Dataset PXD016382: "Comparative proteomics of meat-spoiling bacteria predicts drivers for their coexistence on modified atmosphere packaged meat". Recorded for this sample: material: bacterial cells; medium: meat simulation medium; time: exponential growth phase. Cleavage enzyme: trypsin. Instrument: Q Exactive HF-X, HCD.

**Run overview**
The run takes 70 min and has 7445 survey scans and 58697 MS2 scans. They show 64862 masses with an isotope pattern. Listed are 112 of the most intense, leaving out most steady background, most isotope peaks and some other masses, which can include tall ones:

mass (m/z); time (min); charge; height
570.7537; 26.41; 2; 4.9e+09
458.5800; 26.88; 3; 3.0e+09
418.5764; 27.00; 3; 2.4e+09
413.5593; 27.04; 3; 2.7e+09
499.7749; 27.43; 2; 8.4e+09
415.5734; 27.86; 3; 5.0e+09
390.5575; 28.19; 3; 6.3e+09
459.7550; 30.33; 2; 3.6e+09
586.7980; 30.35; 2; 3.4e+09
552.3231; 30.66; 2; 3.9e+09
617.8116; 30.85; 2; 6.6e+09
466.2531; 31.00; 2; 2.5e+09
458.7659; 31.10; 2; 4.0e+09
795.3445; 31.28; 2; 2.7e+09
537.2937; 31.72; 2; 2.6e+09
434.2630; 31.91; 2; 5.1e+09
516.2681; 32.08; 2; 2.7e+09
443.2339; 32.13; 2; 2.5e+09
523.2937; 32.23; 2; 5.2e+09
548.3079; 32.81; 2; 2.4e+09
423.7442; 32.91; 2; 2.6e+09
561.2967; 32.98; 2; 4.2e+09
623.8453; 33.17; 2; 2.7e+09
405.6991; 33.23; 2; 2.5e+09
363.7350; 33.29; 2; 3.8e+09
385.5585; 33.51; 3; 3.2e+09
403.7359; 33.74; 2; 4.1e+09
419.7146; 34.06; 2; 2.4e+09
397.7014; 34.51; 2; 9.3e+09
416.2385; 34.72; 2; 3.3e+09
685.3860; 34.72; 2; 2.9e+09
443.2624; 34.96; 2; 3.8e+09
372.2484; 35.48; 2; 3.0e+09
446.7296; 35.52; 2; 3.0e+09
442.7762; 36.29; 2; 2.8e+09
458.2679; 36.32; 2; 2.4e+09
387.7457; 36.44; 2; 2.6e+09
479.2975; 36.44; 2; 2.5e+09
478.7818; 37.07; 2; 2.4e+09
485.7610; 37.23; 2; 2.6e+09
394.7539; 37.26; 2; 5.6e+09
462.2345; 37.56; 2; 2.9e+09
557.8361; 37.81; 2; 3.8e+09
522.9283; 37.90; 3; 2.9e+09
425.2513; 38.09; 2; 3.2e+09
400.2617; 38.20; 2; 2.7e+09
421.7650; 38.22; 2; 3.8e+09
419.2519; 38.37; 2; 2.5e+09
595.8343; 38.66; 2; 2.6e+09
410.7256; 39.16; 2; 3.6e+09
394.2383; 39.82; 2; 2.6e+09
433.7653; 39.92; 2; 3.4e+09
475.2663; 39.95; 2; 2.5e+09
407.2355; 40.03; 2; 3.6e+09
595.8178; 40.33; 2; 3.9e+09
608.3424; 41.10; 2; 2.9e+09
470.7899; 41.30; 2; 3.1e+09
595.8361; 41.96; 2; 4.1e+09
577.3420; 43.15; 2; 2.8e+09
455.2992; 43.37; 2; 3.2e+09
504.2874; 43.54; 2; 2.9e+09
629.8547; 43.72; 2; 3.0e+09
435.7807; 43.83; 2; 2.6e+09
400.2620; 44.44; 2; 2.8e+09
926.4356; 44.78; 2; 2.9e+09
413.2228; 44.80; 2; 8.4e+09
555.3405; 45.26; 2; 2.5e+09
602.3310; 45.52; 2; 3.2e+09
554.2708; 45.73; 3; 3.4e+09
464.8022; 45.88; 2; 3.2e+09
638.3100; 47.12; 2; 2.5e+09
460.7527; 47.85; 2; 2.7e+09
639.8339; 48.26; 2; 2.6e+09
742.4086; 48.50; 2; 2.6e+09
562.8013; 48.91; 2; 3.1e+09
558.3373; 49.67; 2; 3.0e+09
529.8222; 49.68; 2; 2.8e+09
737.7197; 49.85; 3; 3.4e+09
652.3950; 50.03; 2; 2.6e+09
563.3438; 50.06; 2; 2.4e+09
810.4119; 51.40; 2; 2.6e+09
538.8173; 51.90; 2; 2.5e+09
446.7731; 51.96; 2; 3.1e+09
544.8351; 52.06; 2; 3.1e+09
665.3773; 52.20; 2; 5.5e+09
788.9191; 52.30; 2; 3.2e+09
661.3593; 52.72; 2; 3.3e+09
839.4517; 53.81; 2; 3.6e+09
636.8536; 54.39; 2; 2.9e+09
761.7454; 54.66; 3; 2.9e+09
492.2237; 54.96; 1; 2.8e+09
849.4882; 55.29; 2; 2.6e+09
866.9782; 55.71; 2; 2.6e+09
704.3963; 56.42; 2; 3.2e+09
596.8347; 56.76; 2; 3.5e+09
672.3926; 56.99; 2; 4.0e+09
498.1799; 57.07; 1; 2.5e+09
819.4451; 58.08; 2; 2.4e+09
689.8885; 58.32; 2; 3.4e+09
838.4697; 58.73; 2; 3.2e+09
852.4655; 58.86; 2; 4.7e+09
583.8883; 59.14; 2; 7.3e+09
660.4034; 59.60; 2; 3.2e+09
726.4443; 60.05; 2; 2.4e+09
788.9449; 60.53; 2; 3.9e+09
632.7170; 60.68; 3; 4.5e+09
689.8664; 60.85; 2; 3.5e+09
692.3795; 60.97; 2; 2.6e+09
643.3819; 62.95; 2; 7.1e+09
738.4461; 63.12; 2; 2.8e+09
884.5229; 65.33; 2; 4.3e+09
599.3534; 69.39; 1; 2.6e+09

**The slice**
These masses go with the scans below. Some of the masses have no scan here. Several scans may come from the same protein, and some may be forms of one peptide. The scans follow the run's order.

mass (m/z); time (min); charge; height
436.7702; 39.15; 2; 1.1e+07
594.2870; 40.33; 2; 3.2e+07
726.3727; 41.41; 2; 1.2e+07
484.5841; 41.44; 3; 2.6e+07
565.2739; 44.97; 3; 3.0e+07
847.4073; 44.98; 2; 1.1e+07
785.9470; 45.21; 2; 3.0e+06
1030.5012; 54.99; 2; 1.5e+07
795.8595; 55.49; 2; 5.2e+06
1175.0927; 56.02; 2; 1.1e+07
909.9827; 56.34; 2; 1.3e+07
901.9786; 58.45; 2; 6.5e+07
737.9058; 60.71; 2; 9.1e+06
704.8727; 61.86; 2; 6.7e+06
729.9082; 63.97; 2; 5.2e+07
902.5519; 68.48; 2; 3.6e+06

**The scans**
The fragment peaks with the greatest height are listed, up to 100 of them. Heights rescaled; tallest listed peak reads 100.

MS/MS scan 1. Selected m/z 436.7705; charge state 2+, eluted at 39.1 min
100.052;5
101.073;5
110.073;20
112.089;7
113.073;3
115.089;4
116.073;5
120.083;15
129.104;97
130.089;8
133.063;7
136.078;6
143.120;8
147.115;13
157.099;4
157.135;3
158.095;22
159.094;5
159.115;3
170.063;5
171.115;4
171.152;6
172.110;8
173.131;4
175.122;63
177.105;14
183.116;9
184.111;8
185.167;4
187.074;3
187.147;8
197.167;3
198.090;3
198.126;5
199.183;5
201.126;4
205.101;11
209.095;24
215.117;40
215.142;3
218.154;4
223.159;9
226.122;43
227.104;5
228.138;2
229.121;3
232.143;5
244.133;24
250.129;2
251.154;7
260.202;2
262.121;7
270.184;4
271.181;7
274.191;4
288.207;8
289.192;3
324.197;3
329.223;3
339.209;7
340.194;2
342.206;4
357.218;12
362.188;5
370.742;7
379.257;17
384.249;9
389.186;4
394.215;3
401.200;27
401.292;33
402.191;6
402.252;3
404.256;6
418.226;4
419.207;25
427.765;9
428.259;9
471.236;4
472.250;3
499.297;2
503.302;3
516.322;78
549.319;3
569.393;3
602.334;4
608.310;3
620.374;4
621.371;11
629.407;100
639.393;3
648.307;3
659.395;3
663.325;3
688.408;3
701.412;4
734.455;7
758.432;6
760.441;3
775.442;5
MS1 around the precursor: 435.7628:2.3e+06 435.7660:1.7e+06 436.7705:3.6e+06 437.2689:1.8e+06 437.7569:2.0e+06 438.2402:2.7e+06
Candidates: {"DKIDLLR": "90%"}
Protein: Putative transcriptional regulator (NifA/NtrC family), LevR (BTBSAS_40058, A0A1D2KTN0)
Marked peaks:
  112.089 imm(R-NH3)
  158.095 y1-NH3
  175.122 y1
  201.126 int(ID-CO)
  226.122 b2-H2O
  227.104 b2-NH3
  229.121 int(ID)
  244.133 b2
  271.181 y2-NH3
  288.207 y2
  329.223 a3
  339.209 b3-H2O
  340.194 b3-NH3
  342.206 int(IDL)
  357.218 b3
  370.742 y6-NH3 2+
  379.257 y6 2+
  401.292 y3
  427.765 precursor-H2O 2+
  428.259 precursor-NH3 2+
  472.250 b4
  499.297 y4-NH3
  516.322 y4
  629.407 y5

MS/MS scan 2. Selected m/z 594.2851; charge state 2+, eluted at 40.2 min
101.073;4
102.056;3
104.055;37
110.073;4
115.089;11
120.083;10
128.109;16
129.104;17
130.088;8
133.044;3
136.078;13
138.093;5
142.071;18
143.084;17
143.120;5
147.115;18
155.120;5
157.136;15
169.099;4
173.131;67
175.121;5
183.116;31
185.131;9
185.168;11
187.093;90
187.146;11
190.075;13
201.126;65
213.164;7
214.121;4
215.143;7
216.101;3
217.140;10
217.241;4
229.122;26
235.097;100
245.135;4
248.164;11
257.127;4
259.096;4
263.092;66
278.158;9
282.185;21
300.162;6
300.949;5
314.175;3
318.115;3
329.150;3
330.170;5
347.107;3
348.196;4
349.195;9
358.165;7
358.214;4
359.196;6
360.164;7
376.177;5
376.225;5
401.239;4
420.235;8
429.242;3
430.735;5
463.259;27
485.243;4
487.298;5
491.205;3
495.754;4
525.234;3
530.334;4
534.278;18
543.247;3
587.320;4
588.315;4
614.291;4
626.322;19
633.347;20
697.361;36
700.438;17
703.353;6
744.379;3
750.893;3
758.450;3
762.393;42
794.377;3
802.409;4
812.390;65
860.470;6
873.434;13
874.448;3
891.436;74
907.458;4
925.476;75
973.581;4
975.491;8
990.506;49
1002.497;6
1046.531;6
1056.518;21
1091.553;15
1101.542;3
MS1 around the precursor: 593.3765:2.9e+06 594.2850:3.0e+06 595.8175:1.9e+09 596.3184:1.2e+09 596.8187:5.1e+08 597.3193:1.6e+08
Candidates: {"MMLDAYSQTK": "99%"}
Protein: Putative aldehyde dehydrogenase AldA (BTBSAS_90104, A0A1D2JTI4)
Marked peaks:
  101.073 imm(Q)
  104.055 imm(M)
  129.104 y1-H2O
  130.088 y1-NH3
  136.078 imm(Y)
  147.115 y1
  235.097 a2
  248.164 y2
  263.092 b2
  300.162 int(LDA)
  358.165 b3-H2O
  358.214 y3-H2O
  359.196 y3-NH3
  360.164 int(MLD)
  376.177 b3
  376.225 y3
  463.259 y4
  491.205 b4
  626.322 y5
  697.361 y6
  794.377 y7-H2O
  812.390 y7
  907.458 y8-H2O
  925.476 y8
  1056.518 y9

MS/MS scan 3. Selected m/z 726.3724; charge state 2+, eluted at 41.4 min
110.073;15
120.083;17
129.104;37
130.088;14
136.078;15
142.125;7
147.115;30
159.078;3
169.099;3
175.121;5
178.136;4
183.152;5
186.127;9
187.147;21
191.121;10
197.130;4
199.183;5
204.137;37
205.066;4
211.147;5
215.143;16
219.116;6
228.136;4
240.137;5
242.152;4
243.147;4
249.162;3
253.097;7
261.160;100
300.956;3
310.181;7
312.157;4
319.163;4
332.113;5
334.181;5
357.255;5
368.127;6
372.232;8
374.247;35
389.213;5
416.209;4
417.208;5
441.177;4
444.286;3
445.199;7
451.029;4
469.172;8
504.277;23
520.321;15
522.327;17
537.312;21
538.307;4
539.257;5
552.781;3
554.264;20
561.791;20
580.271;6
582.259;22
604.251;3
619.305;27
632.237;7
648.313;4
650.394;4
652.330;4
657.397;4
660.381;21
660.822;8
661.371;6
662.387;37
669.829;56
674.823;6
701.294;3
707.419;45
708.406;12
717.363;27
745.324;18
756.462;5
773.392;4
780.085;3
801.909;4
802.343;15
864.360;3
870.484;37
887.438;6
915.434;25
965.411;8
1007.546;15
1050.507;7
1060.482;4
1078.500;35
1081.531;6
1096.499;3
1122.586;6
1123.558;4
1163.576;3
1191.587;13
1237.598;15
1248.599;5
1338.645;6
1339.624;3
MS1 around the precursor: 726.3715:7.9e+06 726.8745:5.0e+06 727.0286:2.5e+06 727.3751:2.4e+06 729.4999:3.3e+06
Candidates: {"ITDDHYGLYIGGK": "99%"}
Protein: Putative aldehyde dehydrogenase AldA (BTBSAS_90104, A0A1D2JTI4)
Marked peaks:
  110.073 imm(H)
  129.104 y1-H2O
  130.088 y1-NH3
  136.078 imm(Y)
  147.115 y1
  186.127 y2-H2O
  187.147 a2
  197.130 b2-H2O
  204.137 y2
  215.143 b2
  228.136 int(IGG)
  243.147 y3-H2O
  253.097 int(DH)
  261.160 y3
  312.157 b3-H2O
  332.113 int(TDD)
  334.181 int(YGL)
  368.127 int(DDH)
  374.247 y4
  417.208 a4
  445.199 b4
  469.172 int(TDDH)
  504.277 y9 2+
  537.312 y5
  552.781 y10-H2O 2+
  554.264 a5
  561.791 y10 2+
  582.259 b5
  619.305 y11 2+
  650.394 y6
  660.822 y12-H2O 2+
  669.829 y12 2+
  707.419 y7
  717.363 precursor-H2O 2+
  745.324 b6
  802.343 b7
  870.484 y8
  887.438 a8
  915.434 b8
  1007.546 y9
  1050.507 a9
  1060.482 b9-H2O
  1078.500 b9
  1191.587 b10
  1237.598 y11
  1248.599 b11
  1338.645 y12

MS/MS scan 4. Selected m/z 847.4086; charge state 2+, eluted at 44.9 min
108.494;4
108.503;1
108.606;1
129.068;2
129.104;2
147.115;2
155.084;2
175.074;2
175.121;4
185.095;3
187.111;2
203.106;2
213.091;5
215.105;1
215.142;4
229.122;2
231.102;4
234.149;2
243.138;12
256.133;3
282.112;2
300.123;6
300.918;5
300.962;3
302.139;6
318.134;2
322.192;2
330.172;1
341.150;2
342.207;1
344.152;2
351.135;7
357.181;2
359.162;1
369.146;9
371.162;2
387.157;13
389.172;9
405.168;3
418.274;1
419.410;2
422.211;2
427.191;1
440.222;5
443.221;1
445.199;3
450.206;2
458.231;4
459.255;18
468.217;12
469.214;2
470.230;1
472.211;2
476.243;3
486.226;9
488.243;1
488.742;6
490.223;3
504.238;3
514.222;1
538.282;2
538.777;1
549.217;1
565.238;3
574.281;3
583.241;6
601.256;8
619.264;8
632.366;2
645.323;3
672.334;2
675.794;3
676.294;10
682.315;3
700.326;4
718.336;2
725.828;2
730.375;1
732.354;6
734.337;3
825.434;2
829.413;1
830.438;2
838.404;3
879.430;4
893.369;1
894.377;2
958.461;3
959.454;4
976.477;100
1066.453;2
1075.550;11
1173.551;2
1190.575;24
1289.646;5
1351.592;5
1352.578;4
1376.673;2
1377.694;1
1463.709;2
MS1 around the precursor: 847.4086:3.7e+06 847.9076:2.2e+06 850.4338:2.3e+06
Candidates: {"ETSSVDVPFSADHFR": "99%"}
Protein: Putative aldehyde dehydrogenase AldA (BTBSAS_90104, A0A1D2JTI4)
Marked peaks:
  175.074 int(SS)
  175.121 y1
  187.111 int(SV)
  203.106 a2
  213.091 b2-H2O
  215.105 int(VD)
  231.102 b2
  300.123 b3-H2O
  302.139 int(SVD)
  318.134 b3
  322.192 y2
  387.157 b4-H2O
  389.172 int(SSVD)
  405.168 b4
  459.255 y3
  476.243 a5
  486.226 b5-H2O
  488.742 y8 2+
  504.238 b5
  538.282 y9 2+
  574.281 y4
  601.256 b6-H2O
  619.264 b6
  645.323 y5
  700.326 b7-H2O
  718.336 b7
  732.354 y6
  838.404 precursor-H2O 2+
  879.430 y7
  958.461 y8-H2O
  959.454 y8-NH3
  976.477 y8
  1075.550 y9
  1173.551 y10-NH3
  1190.575 y10
  1289.646 y11
  1376.673 y12
  1463.709 y13

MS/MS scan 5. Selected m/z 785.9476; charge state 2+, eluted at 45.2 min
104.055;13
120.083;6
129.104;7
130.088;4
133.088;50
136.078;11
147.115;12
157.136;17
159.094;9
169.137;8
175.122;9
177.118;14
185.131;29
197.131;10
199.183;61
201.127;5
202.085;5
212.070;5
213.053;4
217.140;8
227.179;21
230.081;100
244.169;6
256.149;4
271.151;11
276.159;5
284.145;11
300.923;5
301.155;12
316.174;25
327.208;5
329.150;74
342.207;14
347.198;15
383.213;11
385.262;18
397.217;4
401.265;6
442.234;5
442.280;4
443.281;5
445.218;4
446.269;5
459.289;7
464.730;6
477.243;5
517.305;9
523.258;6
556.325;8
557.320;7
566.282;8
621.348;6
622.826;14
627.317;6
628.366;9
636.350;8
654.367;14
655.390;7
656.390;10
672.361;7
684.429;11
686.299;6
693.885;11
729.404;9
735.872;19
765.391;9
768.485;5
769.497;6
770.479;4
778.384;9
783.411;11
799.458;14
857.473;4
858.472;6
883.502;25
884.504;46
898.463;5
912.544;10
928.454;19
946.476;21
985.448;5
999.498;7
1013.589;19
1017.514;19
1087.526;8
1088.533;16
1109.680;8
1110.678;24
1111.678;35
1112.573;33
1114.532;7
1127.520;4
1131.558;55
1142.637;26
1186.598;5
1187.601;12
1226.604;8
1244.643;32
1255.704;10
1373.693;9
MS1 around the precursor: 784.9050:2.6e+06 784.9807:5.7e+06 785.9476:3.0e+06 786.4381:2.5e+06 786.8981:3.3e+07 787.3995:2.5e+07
Candidates: {"LAMIETLDNGKPIR": "99%"}
Protein: Putative aldehyde dehydrogenase AldA (BTBSAS_90104, A0A1D2JTI4)
Marked peaks:
  104.055 imm(M)
  157.136 a2
  175.122 y1
  185.131 b2
  316.174 b3
  385.262 y3
  628.366 y11 2+
  684.429 y6
  693.885 y12 2+
  729.404 y13 2+
  799.458 y7
  912.544 y8
  1013.589 y9
  1142.637 y10
Likely interfering peptide: DNVINAYEHAVAEK, charge 2, m/z 786.90; its peaks: y1 147.115, b2 230.081, y2 276.159, b3 329.150, y3 347.198, b4 442.234, y4 446.269, y5 517.305, b6 627.317, y6 654.367, y7 783.411, y8 946.476, y9 1017.514, y10 1131.558, b11 1226.604, y11 1244.643

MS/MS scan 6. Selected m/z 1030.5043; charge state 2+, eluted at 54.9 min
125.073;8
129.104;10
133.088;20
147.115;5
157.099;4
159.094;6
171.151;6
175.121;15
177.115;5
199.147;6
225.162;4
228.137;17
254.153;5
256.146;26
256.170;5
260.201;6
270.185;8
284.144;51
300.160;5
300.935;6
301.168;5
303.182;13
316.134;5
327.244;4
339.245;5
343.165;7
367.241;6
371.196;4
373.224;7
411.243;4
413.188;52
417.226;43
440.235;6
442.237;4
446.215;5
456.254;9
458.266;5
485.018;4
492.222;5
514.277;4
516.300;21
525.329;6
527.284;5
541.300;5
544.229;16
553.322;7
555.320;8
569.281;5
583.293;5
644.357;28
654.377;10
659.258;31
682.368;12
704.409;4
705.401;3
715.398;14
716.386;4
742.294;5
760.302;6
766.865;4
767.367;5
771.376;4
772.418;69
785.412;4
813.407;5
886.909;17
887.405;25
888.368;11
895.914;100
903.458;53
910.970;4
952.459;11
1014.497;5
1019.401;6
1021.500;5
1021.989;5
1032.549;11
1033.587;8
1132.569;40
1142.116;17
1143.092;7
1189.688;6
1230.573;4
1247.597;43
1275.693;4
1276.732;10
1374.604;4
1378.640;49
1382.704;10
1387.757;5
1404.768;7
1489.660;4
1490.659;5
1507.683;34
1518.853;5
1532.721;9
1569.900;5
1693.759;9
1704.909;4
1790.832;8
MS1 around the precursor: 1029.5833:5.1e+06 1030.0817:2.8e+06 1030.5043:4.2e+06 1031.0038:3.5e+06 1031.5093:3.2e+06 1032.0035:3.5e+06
Candidates: {"VGLPWEMDTQMGAQVNQR": "99%"}
Protein: Putative aldehyde dehydrogenase AldA (BTBSAS_90104, A0A1D2JTI4)
Marked peaks:
  129.104 a2
  157.099 b2
  159.094 imm(W)
  175.121 y1
  228.137 int(QV)
  256.146 int(PW-CO)
  270.185 b3
  284.144 int(PW)
  303.182 y2
  316.134 int(WE)
  339.245 a4
  367.241 b4
  413.188 int(PWE)
  417.226 y3
  516.300 y4
  525.329 a5
  544.229 int(PWEM)
  553.322 b5
  644.357 y5
  659.258 int(PWEMD)
  682.368 b6
  715.398 y6
  760.302 int(PWEMDT)
  772.418 y7
  785.412 a7
  813.407 b7
  886.909 y15-H2O 2+
  887.405 y15-NH3 2+
  895.914 y15 2+
  903.458 y8
  952.459 y16 2+
  1014.497 y9-NH3
  1021.500 precursor-H2O 2+
  1021.989 precursor-NH3 2+
  1132.569 y10
  1230.573 y11-NH3
  1247.597 y11
  1378.640 y12
  1490.659 y13-NH3
  1507.683 y13
  1693.759 y14
  1790.832 y15

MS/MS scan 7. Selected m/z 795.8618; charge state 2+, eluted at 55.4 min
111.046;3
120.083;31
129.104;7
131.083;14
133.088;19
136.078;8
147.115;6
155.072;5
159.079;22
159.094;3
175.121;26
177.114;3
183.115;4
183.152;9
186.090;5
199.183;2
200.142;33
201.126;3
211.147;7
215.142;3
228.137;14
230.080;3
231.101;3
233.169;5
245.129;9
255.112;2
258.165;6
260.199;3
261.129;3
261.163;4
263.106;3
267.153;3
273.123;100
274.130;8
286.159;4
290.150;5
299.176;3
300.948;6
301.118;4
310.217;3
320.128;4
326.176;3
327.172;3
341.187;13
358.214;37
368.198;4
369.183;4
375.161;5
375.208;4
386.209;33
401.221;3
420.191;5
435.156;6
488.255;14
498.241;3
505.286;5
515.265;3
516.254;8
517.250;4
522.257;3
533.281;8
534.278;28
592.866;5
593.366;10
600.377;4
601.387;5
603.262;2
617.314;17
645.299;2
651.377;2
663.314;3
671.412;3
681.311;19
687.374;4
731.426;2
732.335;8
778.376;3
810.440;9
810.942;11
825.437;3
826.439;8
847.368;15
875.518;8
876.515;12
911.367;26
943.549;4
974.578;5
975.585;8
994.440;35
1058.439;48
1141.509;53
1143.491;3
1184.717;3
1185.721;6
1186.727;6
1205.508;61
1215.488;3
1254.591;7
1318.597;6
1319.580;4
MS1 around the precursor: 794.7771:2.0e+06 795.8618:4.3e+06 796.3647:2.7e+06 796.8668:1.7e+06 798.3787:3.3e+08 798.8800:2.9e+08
Candidates: {"SANIFFDDM[Oxidation]PFDR": "99%"}
Protein: Putative aldehyde dehydrogenase AldA (BTBSAS_90104, A0A1D2JTI4)
Marked peaks:
  120.083 imm(F)
  131.083 a2
  159.079 b2
  175.121 y1
  186.090 int(AN)
  200.142 int(NI-CO)
  228.137 int(NI)
  233.169 int(IF-CO)
  245.129 a3
  255.112 b3-H2O
  261.163 int(IF)
  263.106 int(FD)
  273.123 b3
  290.150 y2
  299.176 int(ANI)
  358.214 a4
  368.198 b4-H2O
  369.183 b4-NH3
  375.208 int(NIF)
  386.209 b4
  420.191 y3-NH3
  505.286 a5
  515.265 b5-H2O
  516.254 b5-NH3
  517.250 y4-NH3
  533.281 b5
  534.278 y4
  603.262 y9 2+
  617.314 y5-CH4SO
  681.311 y5
  847.368 y7-CH4SO
  911.367 y7
  994.440 y8-CH4SO
  1058.439 y8
  1141.509 y9-CH4SO
  1205.508 y9
  1254.591 y10-CH4SO
  1318.597 y10

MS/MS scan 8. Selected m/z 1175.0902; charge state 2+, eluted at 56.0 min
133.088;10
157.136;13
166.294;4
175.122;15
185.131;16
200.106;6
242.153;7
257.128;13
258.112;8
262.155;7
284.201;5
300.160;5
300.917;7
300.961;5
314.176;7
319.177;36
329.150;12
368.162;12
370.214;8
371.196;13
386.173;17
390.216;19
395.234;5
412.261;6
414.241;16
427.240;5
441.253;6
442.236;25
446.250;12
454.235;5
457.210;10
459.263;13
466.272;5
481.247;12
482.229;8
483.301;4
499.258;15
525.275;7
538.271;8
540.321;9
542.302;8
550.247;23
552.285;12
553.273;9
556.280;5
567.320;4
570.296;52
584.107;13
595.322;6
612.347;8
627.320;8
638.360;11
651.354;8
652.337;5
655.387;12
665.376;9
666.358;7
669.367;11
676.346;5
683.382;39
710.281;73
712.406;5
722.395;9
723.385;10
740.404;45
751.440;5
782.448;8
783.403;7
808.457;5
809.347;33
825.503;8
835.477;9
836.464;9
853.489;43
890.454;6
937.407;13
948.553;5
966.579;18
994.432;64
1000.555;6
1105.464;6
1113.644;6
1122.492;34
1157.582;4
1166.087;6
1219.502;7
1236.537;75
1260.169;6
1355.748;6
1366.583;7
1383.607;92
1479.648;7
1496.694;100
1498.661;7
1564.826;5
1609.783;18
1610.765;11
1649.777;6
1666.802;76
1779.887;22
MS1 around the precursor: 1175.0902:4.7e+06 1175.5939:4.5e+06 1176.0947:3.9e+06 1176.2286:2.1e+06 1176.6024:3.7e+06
Candidates: {"AIEGAQLGILFNQGQVC[Carbamidomethyl]C[Carbamidomethyl]AGSR": "99%"}
Protein: Putative aldehyde dehydrogenase AldA (BTBSAS_90104, A0A1D2JTI4)
Marked peaks:
  157.136 a2
  175.122 y1
  185.131 b2
  200.106 int(AQ)
  242.153 int(QL)
  257.128 int(GAQ)
  258.112 int(EGA)
  262.155 y2
  284.201 int(LGI)
  300.160 int(IEG)
  314.176 b3
  319.177 y3
  370.214 int(GAQL)
  371.196 b4
  386.173 int(EGAQ)
  390.216 y4
  412.261 int(QLGI)
  414.241 a5
  442.236 b5
  542.302 a6
  550.247 y5
  552.285 b6-H2O
  553.273 b6-NH3
  570.296 b6
  655.387 a7
  665.376 b7-H2O
  666.358 b7-NH3
  683.382 b7
  710.281 y6
  712.406 a8
  722.395 b8-H2O
  740.404 b8
  809.347 y7
  835.477 b9-H2O
  836.464 b9-NH3
  853.489 b9
  890.454 y16 2+
  937.407 y8
  966.579 b10
  994.432 y9
  1105.464 y10-NH3
  1113.644 b11
  1122.492 y10
  1166.087 precursor-H2O 2+
  1219.502 y11-NH3
  1236.537 y11
  1355.748 b13
  1366.583 y12-NH3
  1383.607 y12
  1496.694 y13
  1609.783 y14
  1649.777 y15-NH3
  1666.802 y15
  1779.887 y16

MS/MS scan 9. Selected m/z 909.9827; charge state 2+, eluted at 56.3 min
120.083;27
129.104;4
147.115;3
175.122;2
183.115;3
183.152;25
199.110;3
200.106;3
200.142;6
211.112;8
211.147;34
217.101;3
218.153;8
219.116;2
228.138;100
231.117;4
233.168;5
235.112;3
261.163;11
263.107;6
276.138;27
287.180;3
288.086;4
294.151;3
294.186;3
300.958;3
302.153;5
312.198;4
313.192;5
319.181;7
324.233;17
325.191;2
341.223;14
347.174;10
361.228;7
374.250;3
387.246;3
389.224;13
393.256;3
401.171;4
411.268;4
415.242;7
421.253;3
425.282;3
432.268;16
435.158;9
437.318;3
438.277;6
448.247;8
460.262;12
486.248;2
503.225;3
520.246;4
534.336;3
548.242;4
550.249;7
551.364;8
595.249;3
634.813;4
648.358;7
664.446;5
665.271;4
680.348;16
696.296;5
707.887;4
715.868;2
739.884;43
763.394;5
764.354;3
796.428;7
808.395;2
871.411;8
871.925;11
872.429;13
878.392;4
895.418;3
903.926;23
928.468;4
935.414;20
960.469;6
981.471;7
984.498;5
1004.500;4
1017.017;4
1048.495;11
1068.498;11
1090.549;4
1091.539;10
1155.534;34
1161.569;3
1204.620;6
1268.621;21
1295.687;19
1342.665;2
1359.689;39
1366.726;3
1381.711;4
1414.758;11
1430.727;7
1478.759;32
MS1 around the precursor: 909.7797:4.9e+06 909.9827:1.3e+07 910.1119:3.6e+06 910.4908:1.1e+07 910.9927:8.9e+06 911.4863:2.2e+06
Candidates: {"GAFLAPTLLGNVDNNM[Oxidation]R": "90%"}
Protein: Putative aldehyde dehydrogenase AldA (BTBSAS_90104, A0A1D2JTI4)
Marked peaks:
  120.083 imm(F)
  175.122 y1
  276.138 b3
  294.186 int(PTL-H2O)
  312.198 int(PTL)
  361.228 a4
  389.224 b4
  425.282 int(PTLL)
  432.268 a5
  460.262 b5
  486.248 y4-CH4SO
  550.249 y4
  665.271 y5
  680.348 y12 2+
  715.868 y13 2+
  871.411 y8-CH4SO
  878.392 y7
  935.414 y8
  984.498 y9-CH4SO
  1048.495 y9
  1295.687 y12-CH4SO
  1342.665 y12-NH3
  1359.689 y12
  1366.726 b14-NH3
  1430.727 y13
Likely interfering peptide: FDGDLFLLPAAQNSDKDAITGDEM[Oxidation]K, charge 3, m/z 909.78; its peaks: y1 147.115, b2 263.107, y2 294.151, b4 435.158, b5 548.242, y5 595.249, y6 696.296, b7 808.395

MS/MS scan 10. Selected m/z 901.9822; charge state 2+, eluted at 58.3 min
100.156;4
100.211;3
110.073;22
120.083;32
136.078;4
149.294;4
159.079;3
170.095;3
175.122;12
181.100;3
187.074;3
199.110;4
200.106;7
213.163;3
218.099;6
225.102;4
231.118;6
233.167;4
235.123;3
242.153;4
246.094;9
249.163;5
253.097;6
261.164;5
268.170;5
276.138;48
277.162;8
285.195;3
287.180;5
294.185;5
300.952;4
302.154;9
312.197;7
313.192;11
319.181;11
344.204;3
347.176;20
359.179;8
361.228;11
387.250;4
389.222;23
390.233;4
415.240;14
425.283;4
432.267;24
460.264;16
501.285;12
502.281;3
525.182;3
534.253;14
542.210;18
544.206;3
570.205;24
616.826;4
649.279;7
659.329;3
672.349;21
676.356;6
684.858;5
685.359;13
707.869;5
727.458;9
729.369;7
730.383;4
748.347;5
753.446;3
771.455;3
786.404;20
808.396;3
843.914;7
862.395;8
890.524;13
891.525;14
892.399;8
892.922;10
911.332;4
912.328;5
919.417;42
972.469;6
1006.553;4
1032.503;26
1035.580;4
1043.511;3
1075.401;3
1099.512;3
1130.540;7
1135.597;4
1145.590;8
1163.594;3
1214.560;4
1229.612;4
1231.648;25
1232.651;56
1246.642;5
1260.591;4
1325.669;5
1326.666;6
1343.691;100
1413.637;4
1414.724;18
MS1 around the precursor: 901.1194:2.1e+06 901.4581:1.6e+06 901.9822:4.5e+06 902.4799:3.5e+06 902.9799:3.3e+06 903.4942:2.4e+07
Compared with scan 9, this peptide measures about 16.00 Da lighter. Recurring here: scan 9's b3, b4, b5 and y1. Moved by the same mass: scan 9's y4 to 534.253, y5 to 649.279, y7 to 862.395, y8 to 919.417, y9 to 1032.503.
Candidates: {"GAFLAPTLLGNVDNNMR": "99%"}
Protein: Putative aldehyde dehydrogenase AldA (BTBSAS_90104, A0A1D2JTI4)
Marked peaks:
  120.083 imm(F)
  175.122 y1
  276.138 b3
  294.185 int(PTL-H2O)
  312.197 int(PTL)
  361.228 a4
  389.222 b4
  425.283 int(PTLL)
  432.267 a5
  460.264 b5
  534.253 y4
  649.279 y5
  672.349 y12 2+
  707.869 y13 2+
  748.347 y6
  753.446 b8-H2O
  771.455 b8
  862.395 y7
  919.417 y8
  1032.503 y9
  1145.590 y10
  1229.612 y11-NH3
  1246.642 y11
  1325.669 y12-H2O
  1326.666 y12-NH3
  1343.691 y12
  1414.724 y13
Likely interfering peptide: NMITGAAQMDGGILVVSAADGPMPQTR, charge 3, m/z 901.12; its peaks: b2 246.094, b3 359.179, y4 501.285, b7 659.329, y7 786.404, y9 972.469, y10 1043.511, y11 1130.540, b13 1260.591

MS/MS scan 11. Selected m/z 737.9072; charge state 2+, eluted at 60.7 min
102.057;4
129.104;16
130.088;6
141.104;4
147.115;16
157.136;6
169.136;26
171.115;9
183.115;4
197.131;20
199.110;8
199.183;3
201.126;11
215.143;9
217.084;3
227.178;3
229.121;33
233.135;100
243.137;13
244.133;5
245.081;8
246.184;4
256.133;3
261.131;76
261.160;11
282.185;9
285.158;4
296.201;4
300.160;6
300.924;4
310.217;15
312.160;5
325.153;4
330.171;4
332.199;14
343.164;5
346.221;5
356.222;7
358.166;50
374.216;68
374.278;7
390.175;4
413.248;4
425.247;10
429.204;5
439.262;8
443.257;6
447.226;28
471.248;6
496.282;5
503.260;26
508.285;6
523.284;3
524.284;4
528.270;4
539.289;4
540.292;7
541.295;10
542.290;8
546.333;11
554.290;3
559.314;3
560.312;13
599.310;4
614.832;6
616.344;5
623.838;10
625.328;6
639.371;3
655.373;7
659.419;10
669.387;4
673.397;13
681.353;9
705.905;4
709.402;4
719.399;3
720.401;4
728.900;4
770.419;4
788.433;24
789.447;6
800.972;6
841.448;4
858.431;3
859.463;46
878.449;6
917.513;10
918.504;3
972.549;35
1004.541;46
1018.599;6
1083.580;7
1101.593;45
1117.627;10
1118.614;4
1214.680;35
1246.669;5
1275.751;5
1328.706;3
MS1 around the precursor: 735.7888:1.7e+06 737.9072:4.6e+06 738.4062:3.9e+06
Candidates: {"M[Oxidation]LLEIADLIDANK": "99%"}
Protein: Putative aldehyde dehydrogenase AldA (BTBSAS_90104, A0A1D2JTI4)
Marked peaks:
  102.057 imm(E)
  129.104 y1-H2O
  130.088 y1-NH3
  147.115 y1
  197.131 b2-CH4SO
  199.183 int(LL-CO)
  201.126 int(DL-CO)
  215.143 int(LE-CO)
  227.178 int(LL)
  229.121 int(DL)
  233.135 a2
  243.137 int(LE)
  244.133 y2-NH3
  261.131 b2
  261.160 y2
  300.160 int(IAD)
  310.217 b3-CH4SO
  332.199 y3
  346.221 a3
  356.222 int(LLE)
  374.216 b3
  413.248 int(IADL)
  429.204 int(EIAD)
  439.262 b4-CH4SO
  447.226 y4
  503.260 b4
  542.290 y10-H2O 2+
  560.312 y5
  616.344 b5
  673.397 y6
  705.905 precursor-CH4SO 2+
  728.900 precursor-H2O 2+
  770.419 y7-H2O
  788.433 y7
  841.448 y8-H2O
  859.463 y8
  972.549 y9
  1083.580 y10-H2O
  1101.593 y10
  1214.680 y11
  1328.706 b12

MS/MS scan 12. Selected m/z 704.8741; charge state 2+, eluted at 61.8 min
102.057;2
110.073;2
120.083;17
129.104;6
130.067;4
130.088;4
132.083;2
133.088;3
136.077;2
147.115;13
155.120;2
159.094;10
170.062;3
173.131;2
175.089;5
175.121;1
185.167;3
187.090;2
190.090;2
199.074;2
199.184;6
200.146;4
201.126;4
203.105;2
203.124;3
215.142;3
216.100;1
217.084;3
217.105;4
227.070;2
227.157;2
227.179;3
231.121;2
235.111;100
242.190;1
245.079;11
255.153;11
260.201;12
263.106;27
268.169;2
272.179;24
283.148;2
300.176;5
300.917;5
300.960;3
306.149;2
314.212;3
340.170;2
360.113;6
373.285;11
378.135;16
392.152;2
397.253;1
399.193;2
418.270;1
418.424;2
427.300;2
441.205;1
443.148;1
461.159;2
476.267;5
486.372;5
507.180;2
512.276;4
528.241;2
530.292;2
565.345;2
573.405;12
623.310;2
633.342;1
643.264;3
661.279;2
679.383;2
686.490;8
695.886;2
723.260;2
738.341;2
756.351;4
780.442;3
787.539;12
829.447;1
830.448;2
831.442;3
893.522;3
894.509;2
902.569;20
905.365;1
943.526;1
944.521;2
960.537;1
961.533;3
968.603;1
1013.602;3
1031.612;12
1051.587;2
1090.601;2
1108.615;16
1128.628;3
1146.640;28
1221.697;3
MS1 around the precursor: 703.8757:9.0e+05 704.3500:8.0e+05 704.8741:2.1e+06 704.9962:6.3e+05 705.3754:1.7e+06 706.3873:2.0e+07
Candidates: {"DFDEDTLSIILK": "99%"}
Protein: Putative aldehyde dehydrogenase AldA (BTBSAS_90104, A0A1D2JTI4)
Marked peaks:
  102.057 imm(E)
  120.083 imm(F)
  129.104 y1-H2O
  130.088 y1-NH3
  147.115 y1
  173.131 int(LS-CO)
  199.074 int(DT-H2O)
  199.184 int(II-CO)
  201.126 int(LS)
  215.142 int(TL)
  217.084 int(DT)
  227.070 int(DE-H2O)
  227.179 int(II)
  235.111 a2
  242.190 y2-H2O
  245.079 int(DE)
  260.201 y2
  263.106 b2
  314.212 int(LSI)
  373.285 y3
  378.135 b3
  392.152 int(FDE)
  427.300 int(LSII)
  461.159 int(DEDT)
  486.372 y4
  507.180 b4
  573.405 y5
  686.490 y6
  723.260 b6
  787.539 y7
  902.569 y8
  905.365 b8-H2O
  1013.602 y9-H2O
  1031.612 y9
  1128.628 y10-H2O
  1146.640 y10
Likely interfering peptide: WLGGTLTNFGTIK, charge 2, m/z 704.40; its peaks: b2 300.176, y4 418.270, y5 565.345, y6 679.383, y8 893.522, y10 1051.587, y11 1108.615, y12 1221.697

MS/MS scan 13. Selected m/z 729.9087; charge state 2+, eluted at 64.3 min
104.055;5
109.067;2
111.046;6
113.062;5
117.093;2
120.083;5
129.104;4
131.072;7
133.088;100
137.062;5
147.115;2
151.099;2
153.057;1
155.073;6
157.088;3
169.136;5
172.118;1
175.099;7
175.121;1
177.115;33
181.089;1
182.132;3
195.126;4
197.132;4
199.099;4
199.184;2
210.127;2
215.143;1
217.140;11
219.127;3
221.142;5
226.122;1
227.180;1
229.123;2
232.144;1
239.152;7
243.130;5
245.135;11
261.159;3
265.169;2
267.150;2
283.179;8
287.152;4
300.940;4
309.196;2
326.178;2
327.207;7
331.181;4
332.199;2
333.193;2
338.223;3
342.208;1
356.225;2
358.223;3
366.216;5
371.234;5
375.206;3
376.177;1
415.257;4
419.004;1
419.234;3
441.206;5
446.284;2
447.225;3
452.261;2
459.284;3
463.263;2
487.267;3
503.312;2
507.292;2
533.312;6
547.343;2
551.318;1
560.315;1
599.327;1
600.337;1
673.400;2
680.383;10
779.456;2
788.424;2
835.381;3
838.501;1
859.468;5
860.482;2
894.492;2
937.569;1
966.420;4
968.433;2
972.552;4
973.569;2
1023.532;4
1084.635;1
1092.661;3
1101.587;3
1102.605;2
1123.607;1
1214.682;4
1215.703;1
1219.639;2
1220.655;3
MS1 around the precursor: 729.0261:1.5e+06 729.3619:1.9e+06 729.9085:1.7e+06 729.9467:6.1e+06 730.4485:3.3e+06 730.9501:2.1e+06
Relative to scan 11, this peptide measures about 16.00 Da lighter. Recurring here: scan 11's y4, y5, y6, y7, y8, y9, y10 and y11. Shifted by that mass: scan 11's b2 to 245.135, b3 to 358.223, b4 to 487.267.
Candidates: {"MLLEIADLIDANK": "90%"}
Protein: Putative aldehyde dehydrogenase AldA (BTBSAS_90104, A0A1D2JTI4)
Marked peaks:
  104.055 imm(M)
  129.104 y1-H2O
  147.115 y1
  217.140 a2
  245.135 b2
  261.159 y2
  332.199 y3
  358.223 b3
  447.225 y4
  487.267 b4
  560.315 y5
  599.327 y11-NH3 2+
  673.400 y6
  788.424 y7
  859.468 y8
  972.552 y9
  1101.587 y10
  1214.682 y11

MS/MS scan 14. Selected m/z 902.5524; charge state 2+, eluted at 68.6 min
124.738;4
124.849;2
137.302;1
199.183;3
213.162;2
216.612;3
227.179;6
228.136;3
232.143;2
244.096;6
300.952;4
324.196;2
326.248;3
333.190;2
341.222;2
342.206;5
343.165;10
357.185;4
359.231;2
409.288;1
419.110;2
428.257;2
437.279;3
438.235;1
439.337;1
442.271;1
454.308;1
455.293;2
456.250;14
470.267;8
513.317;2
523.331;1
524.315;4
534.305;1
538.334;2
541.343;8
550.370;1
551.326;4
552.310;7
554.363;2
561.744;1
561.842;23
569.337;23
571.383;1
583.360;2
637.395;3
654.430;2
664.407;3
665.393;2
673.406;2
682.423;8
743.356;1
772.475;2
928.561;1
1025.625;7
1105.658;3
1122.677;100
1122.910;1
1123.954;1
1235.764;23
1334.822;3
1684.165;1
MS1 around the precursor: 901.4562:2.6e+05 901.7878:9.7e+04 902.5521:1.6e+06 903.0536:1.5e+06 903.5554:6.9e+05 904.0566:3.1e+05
Candidates: {"LLDQVLPPGVVNLITGR": "99%"}
Protein: Putative aldehyde dehydrogenase AldA (BTBSAS_90104, A0A1D2JTI4)
Marked peaks:
  199.183 a2
  213.162 int(VL)
  227.179 b2
  228.136 int(QV)
  232.143 y2
  244.096 int(DQ)
  324.196 b3-H2O
  333.190 y3
  341.222 int(QVL)
  342.206 b3
  343.165 int(DQV)
  442.271 a4
  456.250 int(LDQV)
  470.267 b4
  513.317 y10 2+
  541.343 a5
  551.326 b5-H2O
  552.310 b5-NH3
  561.842 y11 2+
  569.337 b5
  654.430 a6
  664.407 b6-H2O
  665.393 b6-NH3
  673.406 y6
  682.423 b6
  772.475 y7
  928.561 y9
  1025.625 y10
  1105.658 y11-NH3
  1122.677 y11
  1235.764 y12
  1334.822 y13

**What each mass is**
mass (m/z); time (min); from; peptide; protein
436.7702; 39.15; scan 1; DKIDLLR; Putative transcriptional regulator (NifA/NtrC family), LevR (A0A1D2KTN0)
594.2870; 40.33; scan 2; MMLDAYSQTK; Putative aldehyde dehydrogenase AldA (A0A1D2JTI4)
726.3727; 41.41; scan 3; ITDDHYGLYIGGK; Putative aldehyde dehydrogenase AldA (A0A1D2JTI4)
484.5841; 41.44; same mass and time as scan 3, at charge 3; ITDDHYGLYIGGK; Putative aldehyde dehydrogenase AldA (A0A1D2JTI4)
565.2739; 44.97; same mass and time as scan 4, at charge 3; ETSSVDVPFSADHFR; Putative aldehyde dehydrogenase AldA (A0A1D2JTI4)
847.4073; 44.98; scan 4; ETSSVDVPFSADHFR; Putative aldehyde dehydrogenase AldA (A0A1D2JTI4)
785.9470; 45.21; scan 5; LAMIETLDNGKPIR; Putative aldehyde dehydrogenase AldA (A0A1D2JTI4)
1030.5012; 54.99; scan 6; VGLPWEMDTQMGAQVNQR; Putative aldehyde dehydrogenase AldA (A0A1D2JTI4)
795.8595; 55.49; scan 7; SANIFFDDM[Oxidation]PFDR; Putative aldehyde dehydrogenase AldA (A0A1D2JTI4)
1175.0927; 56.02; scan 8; AIEGAQLGILFNQGQVC[Carbamidomethyl]C[Carbamidomethyl]AGSR; Putative aldehyde dehydrogenase AldA (A0A1D2JTI4)
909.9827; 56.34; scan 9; GAFLAPTLLGNVDNNM[Oxidation]R; Putative aldehyde dehydrogenase AldA (A0A1D2JTI4)
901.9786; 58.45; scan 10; GAFLAPTLLGNVDNNMR; Putative aldehyde dehydrogenase AldA (A0A1D2JTI4)
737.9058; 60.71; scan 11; M[Oxidation]LLEIADLIDANK; Putative aldehyde dehydrogenase AldA (A0A1D2JTI4)
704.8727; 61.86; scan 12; DFDEDTLSIILK; Putative aldehyde dehydrogenase AldA (A0A1D2JTI4)
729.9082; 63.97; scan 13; MLLEIADLIDANK; Putative aldehyde dehydrogenase AldA (A0A1D2JTI4)
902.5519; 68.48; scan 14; LLDQVLPPGVVNLITGR; Putative aldehyde dehydrogenase AldA (A0A1D2JTI4)

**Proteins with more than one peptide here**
- Scans 2, 3, 4, 5, 6, 7, 8, 9, 10, 11, 12, 13 and 14: 11 peptides of Putative aldehyde dehydrogenase AldA (BTBSAS_90104, A0A1D2JTI4). These scans cover residues 4-16, 73-85, 88-116, 131-142, 193-209, 257-291, 315-332, 366-382 and 468-477 of its 491 residues.